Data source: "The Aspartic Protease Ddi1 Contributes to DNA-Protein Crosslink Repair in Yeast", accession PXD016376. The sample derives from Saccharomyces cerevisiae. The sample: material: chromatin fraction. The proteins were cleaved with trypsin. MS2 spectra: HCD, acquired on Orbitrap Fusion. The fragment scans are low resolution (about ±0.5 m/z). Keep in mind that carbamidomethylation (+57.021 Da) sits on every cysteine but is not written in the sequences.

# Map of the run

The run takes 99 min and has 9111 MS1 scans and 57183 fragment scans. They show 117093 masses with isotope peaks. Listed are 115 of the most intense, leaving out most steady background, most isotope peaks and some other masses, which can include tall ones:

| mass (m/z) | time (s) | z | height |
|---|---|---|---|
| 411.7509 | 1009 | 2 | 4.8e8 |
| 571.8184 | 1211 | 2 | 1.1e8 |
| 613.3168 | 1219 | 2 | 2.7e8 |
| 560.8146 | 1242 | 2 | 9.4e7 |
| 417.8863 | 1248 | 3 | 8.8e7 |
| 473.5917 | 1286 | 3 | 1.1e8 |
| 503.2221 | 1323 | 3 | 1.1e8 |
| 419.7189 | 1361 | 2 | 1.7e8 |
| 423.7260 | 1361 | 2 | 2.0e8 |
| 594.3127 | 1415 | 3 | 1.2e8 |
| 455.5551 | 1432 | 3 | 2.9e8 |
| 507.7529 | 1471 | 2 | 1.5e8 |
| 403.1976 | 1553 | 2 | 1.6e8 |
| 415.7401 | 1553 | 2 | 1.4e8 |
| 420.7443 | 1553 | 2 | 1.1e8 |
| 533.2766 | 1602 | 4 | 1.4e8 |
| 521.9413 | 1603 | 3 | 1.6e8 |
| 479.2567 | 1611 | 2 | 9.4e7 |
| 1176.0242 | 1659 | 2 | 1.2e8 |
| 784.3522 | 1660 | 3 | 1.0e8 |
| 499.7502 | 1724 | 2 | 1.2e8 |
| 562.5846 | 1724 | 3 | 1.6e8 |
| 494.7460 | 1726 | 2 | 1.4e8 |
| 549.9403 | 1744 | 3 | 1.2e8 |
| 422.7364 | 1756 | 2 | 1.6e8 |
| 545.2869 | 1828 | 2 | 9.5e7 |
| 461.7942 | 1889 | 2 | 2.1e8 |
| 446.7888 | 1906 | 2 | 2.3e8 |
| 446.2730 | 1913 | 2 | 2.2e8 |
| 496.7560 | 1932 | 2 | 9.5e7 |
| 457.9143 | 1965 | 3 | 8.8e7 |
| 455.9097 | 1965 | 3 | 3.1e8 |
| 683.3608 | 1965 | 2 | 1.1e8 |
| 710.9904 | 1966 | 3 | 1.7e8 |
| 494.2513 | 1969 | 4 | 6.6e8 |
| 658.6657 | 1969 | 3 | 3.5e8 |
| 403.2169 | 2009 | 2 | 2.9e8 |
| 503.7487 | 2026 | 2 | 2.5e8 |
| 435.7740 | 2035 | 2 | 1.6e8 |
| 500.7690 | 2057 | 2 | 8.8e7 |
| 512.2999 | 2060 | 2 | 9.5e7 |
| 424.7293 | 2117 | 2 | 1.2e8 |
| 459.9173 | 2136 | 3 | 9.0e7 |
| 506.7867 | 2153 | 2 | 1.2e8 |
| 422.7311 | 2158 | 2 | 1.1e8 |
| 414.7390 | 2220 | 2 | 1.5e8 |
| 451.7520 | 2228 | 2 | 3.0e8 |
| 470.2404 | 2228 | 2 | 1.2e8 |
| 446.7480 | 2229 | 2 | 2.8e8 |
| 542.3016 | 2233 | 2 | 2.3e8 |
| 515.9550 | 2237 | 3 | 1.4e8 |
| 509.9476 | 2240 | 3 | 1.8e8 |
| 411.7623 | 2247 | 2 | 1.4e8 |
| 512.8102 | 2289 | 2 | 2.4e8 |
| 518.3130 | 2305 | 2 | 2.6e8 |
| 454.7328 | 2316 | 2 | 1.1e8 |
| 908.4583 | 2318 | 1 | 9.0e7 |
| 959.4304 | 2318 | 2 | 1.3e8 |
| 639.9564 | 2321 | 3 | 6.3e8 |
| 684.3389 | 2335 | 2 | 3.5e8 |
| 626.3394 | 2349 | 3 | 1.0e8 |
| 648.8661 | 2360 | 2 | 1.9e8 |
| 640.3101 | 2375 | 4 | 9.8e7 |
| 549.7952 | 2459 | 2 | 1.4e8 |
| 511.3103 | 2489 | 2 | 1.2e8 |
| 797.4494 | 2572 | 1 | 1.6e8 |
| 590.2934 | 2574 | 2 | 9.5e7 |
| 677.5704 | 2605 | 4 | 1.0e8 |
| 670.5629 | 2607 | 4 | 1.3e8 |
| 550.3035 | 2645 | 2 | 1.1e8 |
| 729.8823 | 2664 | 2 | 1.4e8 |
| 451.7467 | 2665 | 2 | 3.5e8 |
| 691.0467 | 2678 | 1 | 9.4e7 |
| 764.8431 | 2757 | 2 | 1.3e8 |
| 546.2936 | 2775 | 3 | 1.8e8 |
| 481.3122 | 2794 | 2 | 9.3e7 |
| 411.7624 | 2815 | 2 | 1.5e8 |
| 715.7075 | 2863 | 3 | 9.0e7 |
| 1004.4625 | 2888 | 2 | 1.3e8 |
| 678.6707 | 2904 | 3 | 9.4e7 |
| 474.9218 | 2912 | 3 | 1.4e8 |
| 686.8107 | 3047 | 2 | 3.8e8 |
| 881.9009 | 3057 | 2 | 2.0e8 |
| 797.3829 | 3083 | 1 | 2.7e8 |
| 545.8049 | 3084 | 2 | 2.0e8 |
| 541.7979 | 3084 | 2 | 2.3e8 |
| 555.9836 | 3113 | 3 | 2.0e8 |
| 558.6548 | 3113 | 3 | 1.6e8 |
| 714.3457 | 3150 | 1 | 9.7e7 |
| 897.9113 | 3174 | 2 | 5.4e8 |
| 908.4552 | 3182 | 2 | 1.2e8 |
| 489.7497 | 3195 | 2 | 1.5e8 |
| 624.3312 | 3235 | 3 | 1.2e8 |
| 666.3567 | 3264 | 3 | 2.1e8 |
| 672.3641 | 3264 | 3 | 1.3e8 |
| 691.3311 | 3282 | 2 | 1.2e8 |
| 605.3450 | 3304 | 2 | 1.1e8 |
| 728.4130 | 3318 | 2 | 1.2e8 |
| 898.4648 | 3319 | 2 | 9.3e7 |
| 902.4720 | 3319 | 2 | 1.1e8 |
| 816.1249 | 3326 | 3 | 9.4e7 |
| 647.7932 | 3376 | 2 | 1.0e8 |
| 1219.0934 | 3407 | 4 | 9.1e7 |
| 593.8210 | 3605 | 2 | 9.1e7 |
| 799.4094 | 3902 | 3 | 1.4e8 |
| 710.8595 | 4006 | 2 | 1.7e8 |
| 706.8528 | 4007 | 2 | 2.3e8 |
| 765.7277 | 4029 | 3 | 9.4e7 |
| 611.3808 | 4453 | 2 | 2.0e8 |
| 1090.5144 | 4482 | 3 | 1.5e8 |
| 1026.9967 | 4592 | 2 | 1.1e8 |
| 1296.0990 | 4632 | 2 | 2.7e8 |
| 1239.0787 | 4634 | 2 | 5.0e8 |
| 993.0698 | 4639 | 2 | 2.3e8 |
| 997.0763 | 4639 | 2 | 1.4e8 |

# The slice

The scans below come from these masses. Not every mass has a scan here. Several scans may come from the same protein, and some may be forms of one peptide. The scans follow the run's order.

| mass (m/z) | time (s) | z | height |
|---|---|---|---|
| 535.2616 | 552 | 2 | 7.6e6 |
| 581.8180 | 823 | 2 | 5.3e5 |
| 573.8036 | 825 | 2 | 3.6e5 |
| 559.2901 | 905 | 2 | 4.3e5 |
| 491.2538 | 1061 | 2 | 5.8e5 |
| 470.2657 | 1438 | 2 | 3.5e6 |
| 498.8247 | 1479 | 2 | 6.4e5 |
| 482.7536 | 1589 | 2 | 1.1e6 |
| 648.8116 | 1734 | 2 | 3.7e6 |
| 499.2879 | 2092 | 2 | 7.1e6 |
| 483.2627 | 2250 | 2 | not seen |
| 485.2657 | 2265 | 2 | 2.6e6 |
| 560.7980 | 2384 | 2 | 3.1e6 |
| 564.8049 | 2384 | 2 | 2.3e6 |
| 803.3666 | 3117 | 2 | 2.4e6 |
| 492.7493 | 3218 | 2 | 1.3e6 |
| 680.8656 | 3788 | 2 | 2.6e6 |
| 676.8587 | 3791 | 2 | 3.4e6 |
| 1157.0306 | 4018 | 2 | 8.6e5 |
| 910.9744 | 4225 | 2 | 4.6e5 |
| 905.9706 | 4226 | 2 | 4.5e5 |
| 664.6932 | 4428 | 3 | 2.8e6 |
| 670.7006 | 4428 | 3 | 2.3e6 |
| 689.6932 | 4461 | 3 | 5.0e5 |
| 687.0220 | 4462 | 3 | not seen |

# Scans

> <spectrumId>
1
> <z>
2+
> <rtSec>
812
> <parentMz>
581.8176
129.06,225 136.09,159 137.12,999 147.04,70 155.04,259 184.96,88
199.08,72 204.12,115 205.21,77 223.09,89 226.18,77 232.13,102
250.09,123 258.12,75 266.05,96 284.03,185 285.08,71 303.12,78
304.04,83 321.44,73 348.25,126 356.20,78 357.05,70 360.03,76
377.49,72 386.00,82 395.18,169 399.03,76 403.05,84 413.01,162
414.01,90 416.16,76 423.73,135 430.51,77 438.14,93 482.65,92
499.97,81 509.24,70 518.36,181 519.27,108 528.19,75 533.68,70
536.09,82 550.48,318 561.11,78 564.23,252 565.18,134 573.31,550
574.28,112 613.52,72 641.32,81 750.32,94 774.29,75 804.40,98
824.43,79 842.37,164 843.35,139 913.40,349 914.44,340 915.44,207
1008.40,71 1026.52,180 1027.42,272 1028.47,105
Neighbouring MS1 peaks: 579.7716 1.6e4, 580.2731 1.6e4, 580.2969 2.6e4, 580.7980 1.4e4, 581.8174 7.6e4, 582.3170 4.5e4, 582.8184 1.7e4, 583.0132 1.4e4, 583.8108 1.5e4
First choice: K[Label:13C(6)15N(2)]LASNLDEEK[Label:13C(6)15N(2)]
How sure: 99%
Other contenders: n/a
Fragment ions: y1-H2O = 137.12 | y8 = 913.40 | y1 = 155.04 | y2 = 284.03 | y9 = 1026.52 | y3-H2O = 395.18 | y7 = 842.37 | y3 = 413.01 | b2 = 250.09 | b2-H2O = 232.13 | y2-H2O = 266.05 | b7 = 750.32 | b3-NH3 = 304.04 | y5 = 641.32 | y7-H2O = 824.43 | b3-H2O = 303.12 | y4 = 528.19

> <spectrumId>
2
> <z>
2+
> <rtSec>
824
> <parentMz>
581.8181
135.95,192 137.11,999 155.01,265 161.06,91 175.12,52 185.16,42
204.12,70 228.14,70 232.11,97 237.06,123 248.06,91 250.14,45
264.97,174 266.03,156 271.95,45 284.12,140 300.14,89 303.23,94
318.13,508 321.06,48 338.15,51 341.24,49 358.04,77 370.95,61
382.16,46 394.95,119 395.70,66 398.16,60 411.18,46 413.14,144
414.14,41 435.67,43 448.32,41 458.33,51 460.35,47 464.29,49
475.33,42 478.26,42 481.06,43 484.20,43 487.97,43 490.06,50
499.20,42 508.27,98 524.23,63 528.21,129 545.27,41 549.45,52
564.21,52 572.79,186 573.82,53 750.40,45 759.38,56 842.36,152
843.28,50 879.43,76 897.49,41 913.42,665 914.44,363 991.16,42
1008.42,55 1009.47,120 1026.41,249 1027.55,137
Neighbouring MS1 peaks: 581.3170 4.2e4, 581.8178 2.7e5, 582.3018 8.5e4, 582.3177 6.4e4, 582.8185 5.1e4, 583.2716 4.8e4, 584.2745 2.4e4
Same precursor as scan 1 and at about the same time. Shared peaks include that scan's b7, y1, y2, y3, y4, y7, y8 and y9.
First choice: K[Label:13C(6)15N(2)]LASNLDEEK[Label:13C(6)15N(2)]
How sure: 99%
Other contenders: n/a
Fragment ions: y1-H2O = 137.11 | y8 = 913.42 | b6 2+ = 318.13 | y8 13C = 914.44 | y1 = 155.01 | y9 = 1026.41 | precursor-H2O 2+ = 572.79 | y7 = 842.36 | y3 = 413.14 | y2 = 284.12 | y9 13C = 1027.55 | y4 = 528.21 | y9-NH3 = 1009.47 | b2-H2O = 232.11 | b3-H2O = 303.23 | b8 = 879.43 | y7 13C = 843.28 | b7 = 750.40 | b2 = 250.14 | y3 13C = 414.14

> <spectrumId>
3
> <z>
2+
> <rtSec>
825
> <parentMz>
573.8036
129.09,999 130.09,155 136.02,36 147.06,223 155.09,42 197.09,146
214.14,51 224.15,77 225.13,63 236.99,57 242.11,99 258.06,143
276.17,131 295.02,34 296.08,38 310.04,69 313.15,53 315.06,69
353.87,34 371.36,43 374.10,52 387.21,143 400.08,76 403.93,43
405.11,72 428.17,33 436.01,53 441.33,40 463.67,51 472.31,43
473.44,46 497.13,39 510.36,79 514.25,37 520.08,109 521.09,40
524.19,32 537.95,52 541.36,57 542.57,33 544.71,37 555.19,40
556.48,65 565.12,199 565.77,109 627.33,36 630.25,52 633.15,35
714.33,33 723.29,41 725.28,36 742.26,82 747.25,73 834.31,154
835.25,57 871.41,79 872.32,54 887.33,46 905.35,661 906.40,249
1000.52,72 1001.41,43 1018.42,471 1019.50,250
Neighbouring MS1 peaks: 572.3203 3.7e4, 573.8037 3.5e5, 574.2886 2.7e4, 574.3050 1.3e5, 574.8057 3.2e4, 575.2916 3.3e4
First choice: KLASNLDEEK
How sure: 99%
Other contenders: n/a
Fragment ions: y1-H2O = 129.09 | y8 = 905.35 | y9 = 1018.42 | y9 13C = 1019.50 | y8 13C = 906.40 | y1 = 147.06 | y7 = 834.31 | y2-H2O = 258.06 | y3-H2O = 387.21 | y2 = 276.17 | y4 = 520.08 | precursor-NH3 2+ = 565.77 | b2 = 242.11 | b7 = 742.26 | b8 = 871.41 | b2-H2O = 224.15 | y6 = 747.25 | y3 = 405.11 | y7 13C = 835.25 | b8 13C = 872.32 | b3 = 313.15 | y6 2+ = 374.10 | a2 = 214.14 | y8-H2O = 887.33 | y4 13C = 521.09 | b5-NH3 = 497.13 | b3-NH3 = 296.08 | b5 = 514.25 | b7-NH3 = 725.28 | b6 = 627.33 | y5 = 633.15 | a7 = 714.33

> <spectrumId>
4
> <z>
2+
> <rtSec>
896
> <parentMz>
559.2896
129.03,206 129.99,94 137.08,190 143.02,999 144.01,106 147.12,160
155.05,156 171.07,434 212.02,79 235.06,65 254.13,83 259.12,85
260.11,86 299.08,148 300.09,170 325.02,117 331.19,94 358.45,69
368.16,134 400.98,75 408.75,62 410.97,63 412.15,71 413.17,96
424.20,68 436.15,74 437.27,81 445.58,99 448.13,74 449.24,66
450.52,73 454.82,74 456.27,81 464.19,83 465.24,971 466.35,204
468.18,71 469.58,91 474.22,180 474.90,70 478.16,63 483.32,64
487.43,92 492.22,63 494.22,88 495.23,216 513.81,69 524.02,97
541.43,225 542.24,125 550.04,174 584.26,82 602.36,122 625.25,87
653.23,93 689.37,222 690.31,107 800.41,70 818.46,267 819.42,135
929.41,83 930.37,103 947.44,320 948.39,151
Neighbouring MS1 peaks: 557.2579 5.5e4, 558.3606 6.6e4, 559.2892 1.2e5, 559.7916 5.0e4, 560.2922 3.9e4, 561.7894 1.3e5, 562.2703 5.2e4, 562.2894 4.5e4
First choice: GLEESHPNVK[Label:13C(6)15N(2)]
How sure: 99%
Other contenders: n/a
Fragment ions: a2 = 143.02 | y4 = 465.24 | b2 = 171.07 | y8 = 947.44 | y7 = 818.46 | y6 = 689.37 | y4 13C = 466.35 | y1-H2O = 137.08 | y8 2+ = 474.22 | b3 = 300.09 | y1 = 155.05 | y8 13C = 948.39 | y7 13C = 819.42 | y3 = 368.16 | y5 = 602.36 | y6 13C = 690.31 | y8-NH3 = 930.37 | b6 = 653.23 | a6 = 625.25 | y2 = 254.13 | y8-H2O = 929.41 | y4-NH3 = 448.13 | b4-NH3 = 412.15 | y7-H2O = 800.41

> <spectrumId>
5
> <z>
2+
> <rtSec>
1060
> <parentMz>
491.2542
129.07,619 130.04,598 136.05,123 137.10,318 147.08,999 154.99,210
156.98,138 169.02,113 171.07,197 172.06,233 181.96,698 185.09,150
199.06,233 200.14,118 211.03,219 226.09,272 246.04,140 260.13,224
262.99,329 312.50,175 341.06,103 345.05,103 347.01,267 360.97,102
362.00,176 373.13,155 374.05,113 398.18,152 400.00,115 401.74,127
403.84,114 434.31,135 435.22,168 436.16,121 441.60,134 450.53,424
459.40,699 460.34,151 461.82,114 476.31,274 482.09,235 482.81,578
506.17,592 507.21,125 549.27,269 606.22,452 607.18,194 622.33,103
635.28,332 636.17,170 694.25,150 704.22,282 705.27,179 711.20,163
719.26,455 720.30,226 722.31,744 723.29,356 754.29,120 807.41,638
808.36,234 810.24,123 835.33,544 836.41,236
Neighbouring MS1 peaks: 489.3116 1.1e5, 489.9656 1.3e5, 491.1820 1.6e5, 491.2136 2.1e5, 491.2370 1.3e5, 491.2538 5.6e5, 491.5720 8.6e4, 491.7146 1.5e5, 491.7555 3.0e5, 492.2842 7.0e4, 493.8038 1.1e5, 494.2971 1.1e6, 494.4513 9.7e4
First choice: RFSDESLK
How sure: 75%
Other contenders: n/a
Fragment ions: y1 = 147.08 | b6 = 722.31 | a1 = 129.07 | b4 = 506.17 | b7 = 835.33 | b6 13C = 723.29 | b5 = 635.28 | b6-H2O = 704.22 | y4 = 476.31 | b7 13C = 836.41 | y2 = 260.13 | b5 13C = 636.17 | b3-H2O = 373.13 | b4 13C = 507.21

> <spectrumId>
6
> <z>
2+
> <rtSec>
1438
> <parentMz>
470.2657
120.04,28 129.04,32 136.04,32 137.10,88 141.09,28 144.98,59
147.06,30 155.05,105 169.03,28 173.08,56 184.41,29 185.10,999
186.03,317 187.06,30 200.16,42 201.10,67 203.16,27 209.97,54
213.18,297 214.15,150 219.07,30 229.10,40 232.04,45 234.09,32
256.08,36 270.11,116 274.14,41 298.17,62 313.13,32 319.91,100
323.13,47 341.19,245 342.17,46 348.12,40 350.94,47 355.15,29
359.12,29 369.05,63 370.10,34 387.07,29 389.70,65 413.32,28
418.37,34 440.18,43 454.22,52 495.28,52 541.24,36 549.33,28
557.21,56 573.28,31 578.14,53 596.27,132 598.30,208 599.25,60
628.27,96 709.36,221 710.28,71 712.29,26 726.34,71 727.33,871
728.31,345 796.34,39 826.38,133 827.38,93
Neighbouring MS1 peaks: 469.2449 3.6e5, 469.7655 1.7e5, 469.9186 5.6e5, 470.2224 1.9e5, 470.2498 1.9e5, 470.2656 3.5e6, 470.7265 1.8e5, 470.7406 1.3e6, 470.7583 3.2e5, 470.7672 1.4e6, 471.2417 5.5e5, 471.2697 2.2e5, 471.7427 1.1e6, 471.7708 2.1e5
First choice: LVEGSIADK[Label:13C(6)15N(2)]
How sure: 99%
Other contenders: n/a
Fragment ions: a2 = 185.10 | y7 = 727.33 | y7 13C = 728.31 | b2 = 213.18 | y3 = 341.19 | y7-H2O = 709.36 | y6 = 598.30 | y8 = 826.38 | y2 = 270.11 | y1 = 155.05 | y1-H2O = 137.10 | y4 = 454.22 | y3-H2O = 323.13 | b3 = 342.17 | y5 = 541.24

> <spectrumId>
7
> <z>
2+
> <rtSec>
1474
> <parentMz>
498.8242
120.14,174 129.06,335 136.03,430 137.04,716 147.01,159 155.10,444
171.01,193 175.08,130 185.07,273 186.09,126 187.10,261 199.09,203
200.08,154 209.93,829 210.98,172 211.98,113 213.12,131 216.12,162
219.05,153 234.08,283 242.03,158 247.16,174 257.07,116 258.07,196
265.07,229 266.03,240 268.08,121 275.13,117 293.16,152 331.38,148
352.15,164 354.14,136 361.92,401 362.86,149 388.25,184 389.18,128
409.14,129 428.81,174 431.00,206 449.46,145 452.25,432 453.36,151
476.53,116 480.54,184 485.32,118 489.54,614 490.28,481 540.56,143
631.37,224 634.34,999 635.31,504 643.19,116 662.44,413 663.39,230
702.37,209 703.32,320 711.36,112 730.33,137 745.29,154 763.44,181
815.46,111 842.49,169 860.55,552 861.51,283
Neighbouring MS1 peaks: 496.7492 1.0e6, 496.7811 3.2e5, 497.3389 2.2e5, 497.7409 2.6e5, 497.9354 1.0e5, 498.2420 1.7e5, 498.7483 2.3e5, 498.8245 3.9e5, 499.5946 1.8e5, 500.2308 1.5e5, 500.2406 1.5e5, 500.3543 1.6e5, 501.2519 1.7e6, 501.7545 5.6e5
First choice: K[Label:13C(6)15N(2)]PTPLPSLK[Label:13C(6)15N(2)]
How sure: 99%
Other contenders: n/a
Fragment ions: y1-H2O = 137.04 | precursor-H2O 2+ = 489.54 | y8 = 860.55 | y1 = 155.10 | y4 = 452.25 | y6 = 662.44 | b2 = 234.08 | y8 13C = 861.51 | y6 13C = 663.39 | y7 = 763.44 | b8 = 842.49 | b2-H2O = 216.12 | y4 13C = 453.36 | y2 = 268.08 | b7-H2O = 711.36

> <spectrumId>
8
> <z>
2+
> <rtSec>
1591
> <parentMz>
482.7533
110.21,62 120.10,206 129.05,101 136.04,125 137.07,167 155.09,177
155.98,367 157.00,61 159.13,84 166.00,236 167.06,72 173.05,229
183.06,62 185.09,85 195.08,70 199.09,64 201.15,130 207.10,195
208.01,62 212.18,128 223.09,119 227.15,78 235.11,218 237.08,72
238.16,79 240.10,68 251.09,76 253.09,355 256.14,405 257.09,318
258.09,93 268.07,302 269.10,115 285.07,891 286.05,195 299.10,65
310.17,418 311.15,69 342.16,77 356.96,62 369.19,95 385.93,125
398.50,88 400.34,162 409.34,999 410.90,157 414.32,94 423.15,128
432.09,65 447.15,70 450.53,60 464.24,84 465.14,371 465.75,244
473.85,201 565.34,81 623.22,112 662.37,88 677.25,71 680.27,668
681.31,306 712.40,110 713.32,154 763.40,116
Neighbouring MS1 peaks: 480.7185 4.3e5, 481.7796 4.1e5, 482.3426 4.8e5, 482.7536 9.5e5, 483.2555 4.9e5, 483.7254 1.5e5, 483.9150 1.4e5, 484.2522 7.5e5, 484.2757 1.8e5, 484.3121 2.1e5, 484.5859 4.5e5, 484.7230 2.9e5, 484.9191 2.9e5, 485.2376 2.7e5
First choice: FHGSLIGPH
How sure: 99%
Other contenders: n/a
Fragment ions: y8 2+ = 409.34 | b2 = 285.07 | y7 = 680.27 | y3 = 310.17 | y1 = 155.98 | y2 = 253.09 | y7 13C = 681.31 | y2-H2O = 235.11 | precursor-H2O 2+ = 473.85 | y4 2+ = 212.18 | y4 = 423.15 | y6 = 623.22 | b7 = 712.40 | b3 = 342.16

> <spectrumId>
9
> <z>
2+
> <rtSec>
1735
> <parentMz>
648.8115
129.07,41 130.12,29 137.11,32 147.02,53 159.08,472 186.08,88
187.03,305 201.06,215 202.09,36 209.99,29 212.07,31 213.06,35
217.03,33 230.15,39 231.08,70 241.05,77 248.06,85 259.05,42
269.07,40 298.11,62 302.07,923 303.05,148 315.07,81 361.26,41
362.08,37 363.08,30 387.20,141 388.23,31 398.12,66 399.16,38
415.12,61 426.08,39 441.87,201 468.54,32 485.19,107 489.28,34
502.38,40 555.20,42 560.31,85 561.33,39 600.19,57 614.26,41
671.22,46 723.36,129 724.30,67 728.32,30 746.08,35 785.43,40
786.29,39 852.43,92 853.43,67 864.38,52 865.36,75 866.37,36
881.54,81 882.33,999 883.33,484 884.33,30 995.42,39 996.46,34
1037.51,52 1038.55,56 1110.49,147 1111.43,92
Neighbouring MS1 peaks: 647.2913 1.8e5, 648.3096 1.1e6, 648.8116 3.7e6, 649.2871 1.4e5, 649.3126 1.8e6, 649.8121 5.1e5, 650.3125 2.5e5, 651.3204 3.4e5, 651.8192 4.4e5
First choice: SVDIPNADSENK[Label:13C(6)15N(2)]
How sure: 99%
Other contenders: n/a
Fragment ions: y8 = 882.33 | b3 = 302.07 | y8 13C = 883.33 | a2 = 159.08 | b2 = 187.03 | y8 2+ = 441.87 | y10 = 1110.49 | a4 = 387.20 | y4 = 485.19 | y10 13C = 1111.43 | y8-NH3 = 865.36 | y3 = 398.12 | b4 = 415.12 | y5 = 600.19 | y8-H2O = 864.38 | y6 = 671.22 | y2 = 269.07 | y7 = 785.43 | y9 = 995.42 | y8-NH3 13C = 866.37 | y1-H2O = 137.11

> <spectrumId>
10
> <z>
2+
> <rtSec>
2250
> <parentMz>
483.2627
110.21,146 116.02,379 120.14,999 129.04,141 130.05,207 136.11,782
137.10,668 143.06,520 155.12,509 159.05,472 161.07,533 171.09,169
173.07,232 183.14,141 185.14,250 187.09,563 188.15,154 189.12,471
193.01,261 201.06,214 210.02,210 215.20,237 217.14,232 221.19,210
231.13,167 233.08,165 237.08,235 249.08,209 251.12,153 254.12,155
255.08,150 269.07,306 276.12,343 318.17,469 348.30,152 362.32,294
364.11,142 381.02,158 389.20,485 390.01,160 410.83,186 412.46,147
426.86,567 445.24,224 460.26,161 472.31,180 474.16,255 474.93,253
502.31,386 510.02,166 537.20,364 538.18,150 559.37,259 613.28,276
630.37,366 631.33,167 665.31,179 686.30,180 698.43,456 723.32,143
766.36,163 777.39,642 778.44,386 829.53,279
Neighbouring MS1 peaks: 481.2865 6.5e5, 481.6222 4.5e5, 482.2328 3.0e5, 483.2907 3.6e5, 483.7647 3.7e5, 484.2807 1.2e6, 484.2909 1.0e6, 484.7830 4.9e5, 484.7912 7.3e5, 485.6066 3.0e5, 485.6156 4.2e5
First choice: STFQLAYK[Label:13C(6)15N(2)]
How sure: 99%
Other contenders: n/a
Fragment ions: imm(F) = 120.14 | imm(Y) = 136.11 | y6 = 777.39 | a2 = 161.07 | y1 = 155.12 | y3 = 389.20 | b2 = 189.12 | y2 = 318.17 | y4 = 502.31 | y6 13C = 778.44 | y5 = 630.37 | b5-H2O = 559.37 | precursor-H2O 2+ = 474.16 | b2-H2O = 171.09 | y3 13C = 390.01

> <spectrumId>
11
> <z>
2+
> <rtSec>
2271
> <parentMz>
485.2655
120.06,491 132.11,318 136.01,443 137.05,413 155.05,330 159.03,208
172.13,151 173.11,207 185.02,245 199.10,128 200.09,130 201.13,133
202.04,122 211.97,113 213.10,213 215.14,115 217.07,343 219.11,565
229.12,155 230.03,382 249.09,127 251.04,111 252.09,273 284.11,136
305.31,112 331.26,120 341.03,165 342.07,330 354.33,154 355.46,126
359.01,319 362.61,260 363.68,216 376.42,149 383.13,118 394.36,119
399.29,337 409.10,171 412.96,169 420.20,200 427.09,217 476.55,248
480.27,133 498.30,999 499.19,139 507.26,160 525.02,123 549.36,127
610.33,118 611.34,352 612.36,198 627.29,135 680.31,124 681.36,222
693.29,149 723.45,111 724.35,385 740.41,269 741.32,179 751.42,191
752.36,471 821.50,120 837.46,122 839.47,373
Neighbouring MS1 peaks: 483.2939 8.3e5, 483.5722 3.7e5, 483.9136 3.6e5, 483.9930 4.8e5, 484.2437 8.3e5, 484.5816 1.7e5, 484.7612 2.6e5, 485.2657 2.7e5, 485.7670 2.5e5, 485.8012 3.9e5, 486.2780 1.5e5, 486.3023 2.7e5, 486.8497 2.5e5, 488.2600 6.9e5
First choice: DNEIVTIR[Label:13C(6)15N(4)]
How sure: 99%
Other contenders: n/a
Fragment ions: y4 = 498.30 | b2 = 230.03 | y5 = 611.34 | y3 = 399.29 | b3-NH3 = 342.07 | b3 = 359.01 | y6 = 740.41 | y1 = 185.02 | b2-NH3 = 213.10 | b3-H2O = 341.03 | y4 13C = 499.19 | y4-H2O = 480.27 | y7-NH3 = 837.46 | b2-H2O = 211.97

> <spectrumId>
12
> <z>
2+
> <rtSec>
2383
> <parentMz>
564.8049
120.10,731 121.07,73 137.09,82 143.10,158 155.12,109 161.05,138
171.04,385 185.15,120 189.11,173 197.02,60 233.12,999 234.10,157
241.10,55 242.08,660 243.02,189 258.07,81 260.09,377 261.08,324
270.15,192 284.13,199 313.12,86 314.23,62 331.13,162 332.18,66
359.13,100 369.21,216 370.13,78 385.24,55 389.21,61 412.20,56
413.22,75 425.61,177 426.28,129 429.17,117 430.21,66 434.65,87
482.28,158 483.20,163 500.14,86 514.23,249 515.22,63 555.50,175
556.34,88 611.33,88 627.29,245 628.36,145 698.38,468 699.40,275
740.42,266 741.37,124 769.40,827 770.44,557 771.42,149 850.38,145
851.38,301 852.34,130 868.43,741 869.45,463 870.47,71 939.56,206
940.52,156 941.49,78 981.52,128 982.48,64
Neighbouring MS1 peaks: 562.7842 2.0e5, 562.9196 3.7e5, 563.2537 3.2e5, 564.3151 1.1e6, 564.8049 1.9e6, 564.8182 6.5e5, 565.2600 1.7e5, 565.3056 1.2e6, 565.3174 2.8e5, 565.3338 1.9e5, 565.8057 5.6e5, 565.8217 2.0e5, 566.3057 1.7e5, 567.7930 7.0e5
First choice: FLQEEIVDK[Label:13C(6)15N(2)]
How sure: 99%
Other contenders: n/a
Fragment ions: a2 = 233.12 | y7 = 868.43 | y4 2+ = 242.08 | y7 13C = 869.45 | y7-NH3 = 851.38 | y6 = 740.42 | y3 = 369.21 | y2 = 270.15 | y4 = 482.28 | y7-NH3 13C = 852.34 | y8 = 981.52 | y6 13C = 741.37 | y1 = 155.12 | y5 = 611.33 | y7 2+ = 434.65 | b4-H2O = 500.14 | y1-H2O = 137.09 | y3 13C = 370.13 | y8 13C = 982.48 | b3 = 389.21

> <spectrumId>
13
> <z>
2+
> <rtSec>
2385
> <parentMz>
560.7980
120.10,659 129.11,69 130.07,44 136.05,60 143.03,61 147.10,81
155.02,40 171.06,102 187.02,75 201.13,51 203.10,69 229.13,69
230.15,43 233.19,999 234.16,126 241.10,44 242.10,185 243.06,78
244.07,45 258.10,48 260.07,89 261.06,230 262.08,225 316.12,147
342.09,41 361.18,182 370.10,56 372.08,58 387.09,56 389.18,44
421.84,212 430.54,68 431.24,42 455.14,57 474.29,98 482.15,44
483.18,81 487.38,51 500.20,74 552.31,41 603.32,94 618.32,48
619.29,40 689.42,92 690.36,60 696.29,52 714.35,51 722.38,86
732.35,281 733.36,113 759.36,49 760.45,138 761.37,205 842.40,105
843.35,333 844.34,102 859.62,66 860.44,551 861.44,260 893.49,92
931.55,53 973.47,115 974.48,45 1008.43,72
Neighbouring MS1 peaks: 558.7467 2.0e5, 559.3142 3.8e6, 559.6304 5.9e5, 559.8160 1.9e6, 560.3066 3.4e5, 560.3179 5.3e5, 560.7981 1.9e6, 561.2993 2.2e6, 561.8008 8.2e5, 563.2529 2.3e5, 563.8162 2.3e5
Relative to scan 12, the neutral mass is about 8.01 Da lighter. The peaks in common include that scan's b3. Shifted by that mass: that scan's y1 to 147.10, y2 to 262.08, y4 to 474.29, y5 to 603.32, y6 to 732.35.
First choice: FLQEEIVDK
How sure: 99%
Other contenders: n/a
Fragment ions: a2 = 233.19 | y7 = 860.44 | y7-NH3 = 843.35 | y6 = 732.35 | y7 13C = 861.44 | b2 = 261.06 | y2 = 262.08 | y7-H2O 2+ = 421.84 | y3 or a3 = 361.18 | b6 = 760.45 | y8 = 973.47 | y6 13C = 733.36 | b7-NH3 or y7-H2O = 842.40 | y7-NH3 13C = 844.34 | y4 = 474.29 | y5 = 603.32 | y1 = 147.10 | b4-H2O = 500.20 | y1-H2O = 129.11 | b3-NH3 = 372.08 | y6-H2O = 714.35 | y8 2+ = 487.38 | b8 = 974.48 | b3 = 389.18

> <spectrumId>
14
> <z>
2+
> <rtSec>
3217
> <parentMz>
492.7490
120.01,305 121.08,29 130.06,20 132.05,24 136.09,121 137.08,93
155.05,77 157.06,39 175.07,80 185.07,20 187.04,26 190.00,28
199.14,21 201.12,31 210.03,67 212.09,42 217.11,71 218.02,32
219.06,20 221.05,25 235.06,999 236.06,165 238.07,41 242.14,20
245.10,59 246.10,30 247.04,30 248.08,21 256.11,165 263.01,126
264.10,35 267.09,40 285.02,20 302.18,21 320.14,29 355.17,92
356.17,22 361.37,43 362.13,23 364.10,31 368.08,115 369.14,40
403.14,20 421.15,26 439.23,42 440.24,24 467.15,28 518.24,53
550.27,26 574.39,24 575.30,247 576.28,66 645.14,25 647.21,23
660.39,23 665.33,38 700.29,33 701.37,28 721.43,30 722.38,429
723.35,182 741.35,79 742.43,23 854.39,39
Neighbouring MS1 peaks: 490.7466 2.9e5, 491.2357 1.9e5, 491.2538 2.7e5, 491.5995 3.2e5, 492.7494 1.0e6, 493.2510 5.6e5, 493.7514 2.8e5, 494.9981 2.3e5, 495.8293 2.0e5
First choice: DFFGYVTK[Label:13C(6)15N(2)]
How sure: 99%
Other contenders: n/a
Fragment ions: a2 = 235.06 | y6 = 722.38 | imm(F) = 120.01 | y5 = 575.30 | y6 13C = 723.35 | y2 = 256.11 | b2 = 263.01 | imm(Y) = 136.09 | y3 = 355.17 | y1 = 155.05 | y5 13C = 576.28 | b2-H2O = 245.10 | y4 = 518.24 | y2-H2O = 238.07 | b4 = 467.15 | y3 13C = 356.17

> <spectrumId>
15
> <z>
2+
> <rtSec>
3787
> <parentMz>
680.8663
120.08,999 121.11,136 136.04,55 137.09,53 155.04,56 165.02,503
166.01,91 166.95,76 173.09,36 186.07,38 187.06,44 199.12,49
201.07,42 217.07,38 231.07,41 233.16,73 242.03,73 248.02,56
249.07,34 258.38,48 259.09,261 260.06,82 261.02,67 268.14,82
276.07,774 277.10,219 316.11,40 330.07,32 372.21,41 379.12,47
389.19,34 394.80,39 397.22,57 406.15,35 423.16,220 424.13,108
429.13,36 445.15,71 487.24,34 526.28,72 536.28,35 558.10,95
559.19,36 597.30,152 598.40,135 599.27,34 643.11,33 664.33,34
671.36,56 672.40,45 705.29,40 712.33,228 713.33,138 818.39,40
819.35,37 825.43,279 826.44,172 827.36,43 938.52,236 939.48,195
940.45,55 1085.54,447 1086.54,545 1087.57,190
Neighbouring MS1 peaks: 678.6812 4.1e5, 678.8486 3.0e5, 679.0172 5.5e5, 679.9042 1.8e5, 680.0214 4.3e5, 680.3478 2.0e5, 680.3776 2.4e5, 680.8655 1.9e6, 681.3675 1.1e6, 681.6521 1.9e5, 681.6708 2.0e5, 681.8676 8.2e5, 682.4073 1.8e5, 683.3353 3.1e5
First choice: FQFLIDAEELK[Label:13C(6)15N(2)]
How sure: 99%
Other contenders: n/a
Fragment ions: b2 = 276.07 | y9 = 1085.54 | y7 = 825.43 | b2-NH3 = 259.09 | y8 = 938.52 | y6 = 712.33 | b3 = 423.16 | y7 13C = 826.44 | y5 = 597.30 | y6 13C = 713.33 | y2 = 268.14 | y4 = 526.28 | y3 = 397.22 | y1 = 155.04 | a2 = 248.02 | y3-H2O = 379.12 | b7-NH3 = 818.39 | b3-NH3 = 406.15 | b4 = 536.28

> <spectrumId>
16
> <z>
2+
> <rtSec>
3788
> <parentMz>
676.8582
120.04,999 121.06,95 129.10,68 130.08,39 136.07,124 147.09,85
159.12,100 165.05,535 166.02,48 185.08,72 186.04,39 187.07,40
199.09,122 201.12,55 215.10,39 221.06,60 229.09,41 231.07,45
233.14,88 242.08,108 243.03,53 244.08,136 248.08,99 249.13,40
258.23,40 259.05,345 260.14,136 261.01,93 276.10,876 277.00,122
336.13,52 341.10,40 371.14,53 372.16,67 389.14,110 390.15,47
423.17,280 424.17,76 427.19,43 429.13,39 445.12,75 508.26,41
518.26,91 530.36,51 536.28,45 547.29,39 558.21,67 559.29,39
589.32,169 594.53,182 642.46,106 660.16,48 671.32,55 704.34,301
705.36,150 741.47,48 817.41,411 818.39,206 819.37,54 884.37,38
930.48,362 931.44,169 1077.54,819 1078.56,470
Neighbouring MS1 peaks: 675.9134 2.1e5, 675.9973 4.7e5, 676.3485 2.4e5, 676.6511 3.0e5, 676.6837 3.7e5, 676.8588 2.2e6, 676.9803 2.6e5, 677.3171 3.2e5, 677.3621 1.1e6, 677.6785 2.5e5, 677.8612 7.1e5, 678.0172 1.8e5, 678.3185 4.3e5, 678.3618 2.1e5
Against scan 15, this peptide measures about 8.02 Da lighter. The peaks in common include that scan's b2, b3 and b4. Moved by the same mass: that scan's y1 to 147.09, y2 to 260.14, y3 to 389.14, y5 to 589.32, y6 to 704.34.
First choice: FQFLIDAEELK
How sure: 99%
Other contenders: n/a
Fragment ions: b2 = 276.10 | y9 = 1077.54 | y9 13C = 1078.56 | y7 = 817.41 | y8 = 930.48 | b2-NH3 = 259.05 | y6 = 704.34 | b3 = 423.17 | y10-H2O 2+ = 594.53 | y5 = 589.32 | y8 13C = 931.44 | y6 13C = 705.36 | y2 = 260.14 | y3 = 389.14 | y2-H2O = 242.08 | a2 = 248.08 | y4 or b4-H2O = 518.26 | y1 = 147.09 | b3 13C = 424.17 | y1-H2O = 129.10 | y3-NH3 = 372.16 | y3-H2O = 371.14 | b4 = 536.28 | a4 = 508.26 | b2-H2O = 258.23

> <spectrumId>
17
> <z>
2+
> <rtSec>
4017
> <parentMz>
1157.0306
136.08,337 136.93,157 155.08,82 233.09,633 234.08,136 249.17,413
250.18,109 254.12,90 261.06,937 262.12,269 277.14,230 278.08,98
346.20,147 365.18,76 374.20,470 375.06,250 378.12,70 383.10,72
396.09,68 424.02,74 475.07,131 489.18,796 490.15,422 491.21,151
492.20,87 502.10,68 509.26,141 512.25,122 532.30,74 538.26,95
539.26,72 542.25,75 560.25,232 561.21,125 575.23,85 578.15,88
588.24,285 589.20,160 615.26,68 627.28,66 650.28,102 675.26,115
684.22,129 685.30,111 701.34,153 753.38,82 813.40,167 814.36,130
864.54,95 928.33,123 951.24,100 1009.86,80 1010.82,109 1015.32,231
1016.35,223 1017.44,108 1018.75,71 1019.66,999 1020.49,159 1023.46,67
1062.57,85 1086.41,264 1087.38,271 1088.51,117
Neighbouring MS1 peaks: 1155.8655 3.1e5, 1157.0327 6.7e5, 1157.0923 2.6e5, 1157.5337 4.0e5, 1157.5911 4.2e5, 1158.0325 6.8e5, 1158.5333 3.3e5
First choice: YLPYIDVSEFASDEGDEEVK[Label:13C(6)15N(2)]
How sure: 99%
Other contenders: n/a
Fragment ions: b3 = 374.20 | a2 = 249.17 | y10 = 1086.41 | y9 = 1015.32 | b2 = 277.14 | y7 = 813.40 | a3 = 346.20 | a4 = 509.26 | y6 = 684.22 | y8 = 928.33 | y4 = 512.25 | b5 = 650.28 | b7 = 864.54 | y2 = 254.12 | b9-H2O = 1062.57 | y1 = 155.08 | y18-H2O 2+ = 1009.86 | y3-H2O = 365.18 | y3 = 383.10 | y5 = 627.28

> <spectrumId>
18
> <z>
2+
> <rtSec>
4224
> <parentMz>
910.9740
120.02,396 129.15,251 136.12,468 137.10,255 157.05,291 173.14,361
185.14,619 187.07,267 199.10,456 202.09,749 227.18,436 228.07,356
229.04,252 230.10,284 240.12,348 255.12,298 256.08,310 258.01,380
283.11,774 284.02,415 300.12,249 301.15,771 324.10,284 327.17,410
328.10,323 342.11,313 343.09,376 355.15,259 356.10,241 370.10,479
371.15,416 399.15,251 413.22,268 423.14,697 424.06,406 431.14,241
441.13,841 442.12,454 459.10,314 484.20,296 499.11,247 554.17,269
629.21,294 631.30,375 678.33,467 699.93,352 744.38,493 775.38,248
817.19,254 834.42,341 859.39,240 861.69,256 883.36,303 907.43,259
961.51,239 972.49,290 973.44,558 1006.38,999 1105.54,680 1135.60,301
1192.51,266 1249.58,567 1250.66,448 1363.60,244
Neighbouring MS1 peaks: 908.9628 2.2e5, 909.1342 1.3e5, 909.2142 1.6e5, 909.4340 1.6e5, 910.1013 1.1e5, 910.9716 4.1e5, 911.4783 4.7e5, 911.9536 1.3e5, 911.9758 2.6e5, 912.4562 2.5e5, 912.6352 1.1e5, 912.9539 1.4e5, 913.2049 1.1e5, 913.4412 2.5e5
First choice: NSVSAIGGYIDIFEVAR[Label:13C(6)15N(4)]
How sure: 99%
Other contenders: n/a
Fragment ions: b5-H2O = 441.13 | b3-H2O = 283.11 | b3 = 301.15 | b2 = 202.09 | y1 = 185.14 | y11 = 1249.58 | y6 = 744.38 | b4-H2O = 370.10 | imm(Y) = 136.12 | y11 13C = 1250.66 | imm(F) = 120.02 | y5 = 631.30 | b5 = 459.10 | y2 = 256.08 | y9 = 1135.60 | y4 = 484.20 | b7 = 629.21 | y8 = 972.49 | b6-H2O = 554.17 | y10 = 1192.51 | y3 = 355.15 | a5 = 431.14 | y7 = 859.39

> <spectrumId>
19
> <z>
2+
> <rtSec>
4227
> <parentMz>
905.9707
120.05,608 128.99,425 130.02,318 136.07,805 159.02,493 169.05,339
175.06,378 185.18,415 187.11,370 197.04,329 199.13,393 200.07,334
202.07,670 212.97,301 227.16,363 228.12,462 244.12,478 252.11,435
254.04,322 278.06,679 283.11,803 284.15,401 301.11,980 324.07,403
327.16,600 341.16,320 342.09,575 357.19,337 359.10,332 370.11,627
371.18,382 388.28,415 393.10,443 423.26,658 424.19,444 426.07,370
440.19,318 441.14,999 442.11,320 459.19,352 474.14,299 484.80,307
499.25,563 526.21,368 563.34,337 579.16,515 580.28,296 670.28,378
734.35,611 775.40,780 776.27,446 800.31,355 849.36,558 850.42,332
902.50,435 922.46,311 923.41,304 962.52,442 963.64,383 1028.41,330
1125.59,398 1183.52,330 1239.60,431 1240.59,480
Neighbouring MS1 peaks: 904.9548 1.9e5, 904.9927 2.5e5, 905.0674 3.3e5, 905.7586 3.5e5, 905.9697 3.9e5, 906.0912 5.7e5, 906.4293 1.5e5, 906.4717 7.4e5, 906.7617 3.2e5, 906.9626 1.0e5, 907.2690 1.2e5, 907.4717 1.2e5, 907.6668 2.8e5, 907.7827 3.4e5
Relative to scan 18, the neutral mass is about 10.01 Da lighter. Recurring here: that scan's b2, b3 and b5. Shifted by that mass: that scan's y1 to 175.06, y4 to 474.14, y6 to 734.35, y8 to 962.52, y9 to 1125.59.
First choice: NSVSAIGGYIDIFEVAR
How sure: 99%
Other contenders: n/a
Fragment ions: b5-H2O = 441.14 | b3 = 301.11 | imm(Y) = 136.07 | b3-H2O = 283.11 | b2 = 202.07 | b4-H2O = 370.11 | y6 = 734.35 | imm(F) = 120.05 | y3-H2O = 327.16 | y7 or b9 = 849.36 | y2-H2O = 228.12 | y8 = 962.52 | y11 = 1239.60 | b4 = 388.28 | y9 = 1125.59 | y1 = 175.06 | b5 = 459.19 | y9 2+ = 563.34 | b5-H2O 13C = 442.11 | y4 = 474.14

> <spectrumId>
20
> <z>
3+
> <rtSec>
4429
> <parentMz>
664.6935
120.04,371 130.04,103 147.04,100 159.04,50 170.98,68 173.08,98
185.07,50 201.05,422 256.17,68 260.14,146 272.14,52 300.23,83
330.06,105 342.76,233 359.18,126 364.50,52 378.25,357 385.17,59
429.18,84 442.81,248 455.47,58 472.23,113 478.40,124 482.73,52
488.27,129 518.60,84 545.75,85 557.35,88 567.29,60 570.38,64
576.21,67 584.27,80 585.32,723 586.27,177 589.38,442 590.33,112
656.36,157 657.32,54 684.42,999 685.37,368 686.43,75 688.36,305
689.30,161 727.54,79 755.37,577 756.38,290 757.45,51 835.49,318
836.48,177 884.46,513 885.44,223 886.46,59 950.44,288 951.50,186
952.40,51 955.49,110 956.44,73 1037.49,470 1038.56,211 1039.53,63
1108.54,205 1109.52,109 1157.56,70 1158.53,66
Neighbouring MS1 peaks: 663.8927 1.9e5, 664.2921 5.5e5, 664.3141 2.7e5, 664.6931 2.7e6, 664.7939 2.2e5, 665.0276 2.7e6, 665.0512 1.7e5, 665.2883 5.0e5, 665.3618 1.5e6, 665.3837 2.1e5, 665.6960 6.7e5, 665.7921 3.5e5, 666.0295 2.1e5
First choice: RVESIVAEASDFVTEVLK
How sure: 99%
Other contenders: n/a
Fragment ions: b6 = 684.42 | b5 = 585.32 | b7 = 755.37 | b8 = 884.46 | y9 = 1037.49 | y5 = 589.38 | imm(F) = 120.04 | b6 13C = 685.37 | b7 2+ = 378.25 | y7 = 835.49 | y6 = 688.36 | b7 13C = 756.38 | y8 = 950.44 | b8 2+ = 442.81 | b6 2+ = 342.76 | b8 13C = 885.44 | y9 13C = 1038.56 | y10 = 1108.54 | y8 13C = 951.50 | y7 13C = 836.48 | b5 13C = 586.27 | y6 13C = 689.30 | a6 = 656.36 | y2 = 260.14 | y4 = 488.27 | y3 = 359.18 | b9 2+ = 478.40 | b4 = 472.23 | y5 13C = 590.33 | b9 = 955.49 | y10 13C = 1109.52 | y1-NH3 = 130.04 | y1 = 147.04 | y10-H2O 2+ = 545.75 | b9 13C = 956.44 | b11 = 1157.56 | b2 = 256.17 | b11-H2O 2+ = 570.38 | b5-H2O = 567.29 | b3 = 385.17

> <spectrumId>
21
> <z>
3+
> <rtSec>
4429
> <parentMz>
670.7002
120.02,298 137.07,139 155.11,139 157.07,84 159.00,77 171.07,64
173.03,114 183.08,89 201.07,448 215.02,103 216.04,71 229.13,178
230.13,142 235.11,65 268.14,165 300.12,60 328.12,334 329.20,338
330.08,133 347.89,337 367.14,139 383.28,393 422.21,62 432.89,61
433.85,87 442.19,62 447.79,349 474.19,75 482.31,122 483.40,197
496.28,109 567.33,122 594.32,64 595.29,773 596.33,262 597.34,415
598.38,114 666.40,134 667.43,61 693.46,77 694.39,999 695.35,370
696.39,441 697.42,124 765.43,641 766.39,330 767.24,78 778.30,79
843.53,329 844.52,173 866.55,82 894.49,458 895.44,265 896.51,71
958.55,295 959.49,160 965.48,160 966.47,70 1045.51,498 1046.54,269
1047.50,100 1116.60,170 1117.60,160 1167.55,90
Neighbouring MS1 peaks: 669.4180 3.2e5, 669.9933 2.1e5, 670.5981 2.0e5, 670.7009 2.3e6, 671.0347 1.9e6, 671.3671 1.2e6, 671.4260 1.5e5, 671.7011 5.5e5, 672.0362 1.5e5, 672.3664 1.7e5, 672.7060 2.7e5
First choice: R[Label:13C(6)15N(4)]VESIVAEASDFVTEVLK[Label:13C(6)15N(2)]
How sure: 99%
Other contenders: n/a
Fragment ions: b6 = 694.39 | b5 = 595.29 | b7 = 765.43 | y9 = 1045.51 | b8 = 894.49 | y6 = 696.39 | y5 = 597.34 | b7 2+ = 383.28 | b6 13C = 695.35 | b8 2+ = 447.79 | b6 2+ = 347.89 | b7 13C = 766.39 | y7 = 843.53 | imm(F) = 120.02 | y8 = 958.55 | y9 13C = 1046.54 | b8 13C = 895.44 | b5 13C = 596.33 | b9 2+ = 483.40 | y7 13C = 844.52 | y10 = 1116.60 | y2 = 268.14 | y8 13C = 959.49 | b9 = 965.48 | y3 or a3 = 367.14 | y1-H2O = 137.07 | y1 = 155.11 | a6 = 666.40 | y6 13C = 697.42 | b4 = 482.31 | a5 = 567.33 | y5 13C = 598.38 | y4 = 496.28 | b11 = 1167.55 | b9-H2O 2+ = 474.19 | b9 13C = 966.47 | y7 2+ = 422.21

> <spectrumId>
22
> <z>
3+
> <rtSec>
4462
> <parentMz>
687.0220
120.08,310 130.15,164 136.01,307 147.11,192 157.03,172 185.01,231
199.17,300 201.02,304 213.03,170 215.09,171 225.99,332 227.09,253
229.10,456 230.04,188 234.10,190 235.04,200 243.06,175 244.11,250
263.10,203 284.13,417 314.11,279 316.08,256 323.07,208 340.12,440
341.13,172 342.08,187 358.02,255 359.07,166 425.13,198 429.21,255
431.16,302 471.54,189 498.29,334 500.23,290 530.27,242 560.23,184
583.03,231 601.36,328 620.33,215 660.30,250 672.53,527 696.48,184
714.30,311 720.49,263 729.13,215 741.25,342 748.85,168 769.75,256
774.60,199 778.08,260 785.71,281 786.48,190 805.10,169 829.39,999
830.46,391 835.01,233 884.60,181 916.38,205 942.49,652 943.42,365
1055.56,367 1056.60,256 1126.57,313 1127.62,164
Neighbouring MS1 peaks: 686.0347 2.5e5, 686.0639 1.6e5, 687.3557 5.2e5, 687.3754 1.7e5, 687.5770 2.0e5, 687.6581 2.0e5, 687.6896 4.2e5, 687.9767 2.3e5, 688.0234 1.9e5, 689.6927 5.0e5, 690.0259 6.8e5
First choice: ENNFDAELALIDLAVFHK
How sure: 99%
Other contenders: n/a
Fragment ions: y7 = 829.39 | y8 = 942.49 | y2 = 284.13 | y7 13C = 830.46 | y9 = 1055.56 | y8 13C = 943.42 | b2-H2O = 225.99 | y5 = 601.36 | y10 = 1126.57 | y6 = 714.30 | imm(F) = 120.08 | y3 = 431.16 | y13 2+ = 720.49 | y14 2+ = 778.08 | y9 13C = 1056.60 | b3 = 358.02 | b2 = 244.11 | y4 = 530.27 | y11 2+ = 620.33 | b8-NH3 = 916.38 | y1 = 147.11 | y10 13C = 1127.62

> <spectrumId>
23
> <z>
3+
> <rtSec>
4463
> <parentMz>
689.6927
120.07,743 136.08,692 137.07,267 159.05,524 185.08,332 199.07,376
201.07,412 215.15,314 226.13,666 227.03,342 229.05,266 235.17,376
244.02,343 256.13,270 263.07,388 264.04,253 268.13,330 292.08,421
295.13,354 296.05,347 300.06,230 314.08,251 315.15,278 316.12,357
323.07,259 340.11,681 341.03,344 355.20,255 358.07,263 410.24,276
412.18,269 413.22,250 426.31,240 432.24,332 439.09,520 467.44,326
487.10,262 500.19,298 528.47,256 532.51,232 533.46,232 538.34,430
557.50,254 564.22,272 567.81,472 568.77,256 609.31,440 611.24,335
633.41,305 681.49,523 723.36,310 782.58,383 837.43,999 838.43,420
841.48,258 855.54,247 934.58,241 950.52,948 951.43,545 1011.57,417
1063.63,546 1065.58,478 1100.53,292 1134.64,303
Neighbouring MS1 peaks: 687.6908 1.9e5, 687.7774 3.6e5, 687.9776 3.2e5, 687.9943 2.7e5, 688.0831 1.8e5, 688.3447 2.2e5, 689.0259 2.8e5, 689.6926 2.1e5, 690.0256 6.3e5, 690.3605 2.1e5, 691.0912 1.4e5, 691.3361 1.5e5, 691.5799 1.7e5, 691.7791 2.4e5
Compared with scan 22, the neutral mass is about 8.01 Da heavier. Shared peaks include that scan's b2 and b3. Shifted by that mass: scan 22's y2 to 292.08, y3 to 439.09, y4 to 538.34, y5 to 609.31, y7 to 837.43.
First choice: ENNFDAELALIDLAVFHK[Label:13C(6)15N(2)]
How sure: 99%
Other contenders: n/a
Fragment ions: y7 = 837.43 | y8 = 950.52 | imm(F) = 120.07 | b3-H2O = 340.11 | y9 = 1063.63 | y8 13C = 951.43 | y3 = 439.09 | y10 2+ = 567.81 | y5 = 609.31 | y4 = 538.34 | y2 = 292.08 | y7 13C = 838.43 | b2 = 244.02 | y10 = 1134.64 | b3 = 358.07 | b4-H2O = 487.10 | y9 3+ = 355.20 | y15 2+ = 855.54 | y9 2+ = 532.51

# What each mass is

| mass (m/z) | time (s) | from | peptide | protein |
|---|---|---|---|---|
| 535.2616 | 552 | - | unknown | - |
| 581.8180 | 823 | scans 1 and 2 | K[Label:13C(6)15N(2)]LASNLDEEK[Label:13C(6)15N(2)] | SCP160 |
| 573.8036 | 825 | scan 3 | KLASNLDEEK | SCP160 |
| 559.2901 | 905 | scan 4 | GLEESHPNVK[Label:13C(6)15N(2)] | SCP160 |
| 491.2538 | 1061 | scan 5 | RFSDESLK (uncertain) | YPR127W, if the peptide is right |
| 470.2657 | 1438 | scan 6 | LVEGSIADK[Label:13C(6)15N(2)] | HMF1 |
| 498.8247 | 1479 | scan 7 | K[Label:13C(6)15N(2)]PTPLPSLK[Label:13C(6)15N(2)] | SCP160 |
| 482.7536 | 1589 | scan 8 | FHGSLIGPH | SCP160 |
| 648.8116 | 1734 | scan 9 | SVDIPNADSENK[Label:13C(6)15N(2)] | SCP160 |
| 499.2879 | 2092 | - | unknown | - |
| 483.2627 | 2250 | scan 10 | STFQLAYK[Label:13C(6)15N(2)] | BCH1 |
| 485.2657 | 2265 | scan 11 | DNEIVTIR[Label:13C(6)15N(4)] | SCP160 |
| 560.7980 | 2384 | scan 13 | FLQEEIVDK | YPR127W |
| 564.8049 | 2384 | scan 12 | FLQEEIVDK[Label:13C(6)15N(2)] | YPR127W |
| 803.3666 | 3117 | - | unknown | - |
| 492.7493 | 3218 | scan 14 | DFFGYVTK[Label:13C(6)15N(2)] | TPA1 |
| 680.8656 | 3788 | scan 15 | FQFLIDAEELK[Label:13C(6)15N(2)] | SCP160 |
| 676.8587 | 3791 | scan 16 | FQFLIDAEELK | SCP160 |
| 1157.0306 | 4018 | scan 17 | YLPYIDVSEFASDEGDEEVK[Label:13C(6)15N(2)] | SCP160 |
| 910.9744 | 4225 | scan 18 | NSVSAIGGYIDIFEVAR[Label:13C(6)15N(4)] | YPR127W |
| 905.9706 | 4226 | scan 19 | NSVSAIGGYIDIFEVAR | YPR127W |
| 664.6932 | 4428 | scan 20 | RVESIVAEASDFVTEVLK | SCP160 |
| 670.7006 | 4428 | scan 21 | R[Label:13C(6)15N(4)]VESIVAEASDFVTEVLK[Label:13C(6)15N(2)] | SCP160 |
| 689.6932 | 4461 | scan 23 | ENNFDAELALIDLAVFHK[Label:13C(6)15N(2)] | TPA1 |
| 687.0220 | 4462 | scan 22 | ENNFDAELALIDLAVFHK | TPA1 |

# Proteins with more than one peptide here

- Scans 1, 2, 3, 4, 7, 8, 9, 11, 15, 16, 17, 20 and 21: 9 peptides of Protein SCP160 (SCP160, P06105). These scans cover residues 48-56, 271-290, 322-331, 338-348, 422-431, 723-731, 751-758, 850-867 and 900-911 of its 1222 residues.
- Scans 12, 13, 18 and 19: 2 peptides of Putative pyridoxal reductase (YPR127W, Q06494). These scans cover residues 112-128 and 258-266 of its 345 residues. Scan 5 may belong here too.
- Scans 14, 22 and 23: 2 peptides of Prolyl 3,4-dihydroxylase TPA1 (TPA1, P40032). These scans cover residues 127-134 and 462-479 of its 644 residues.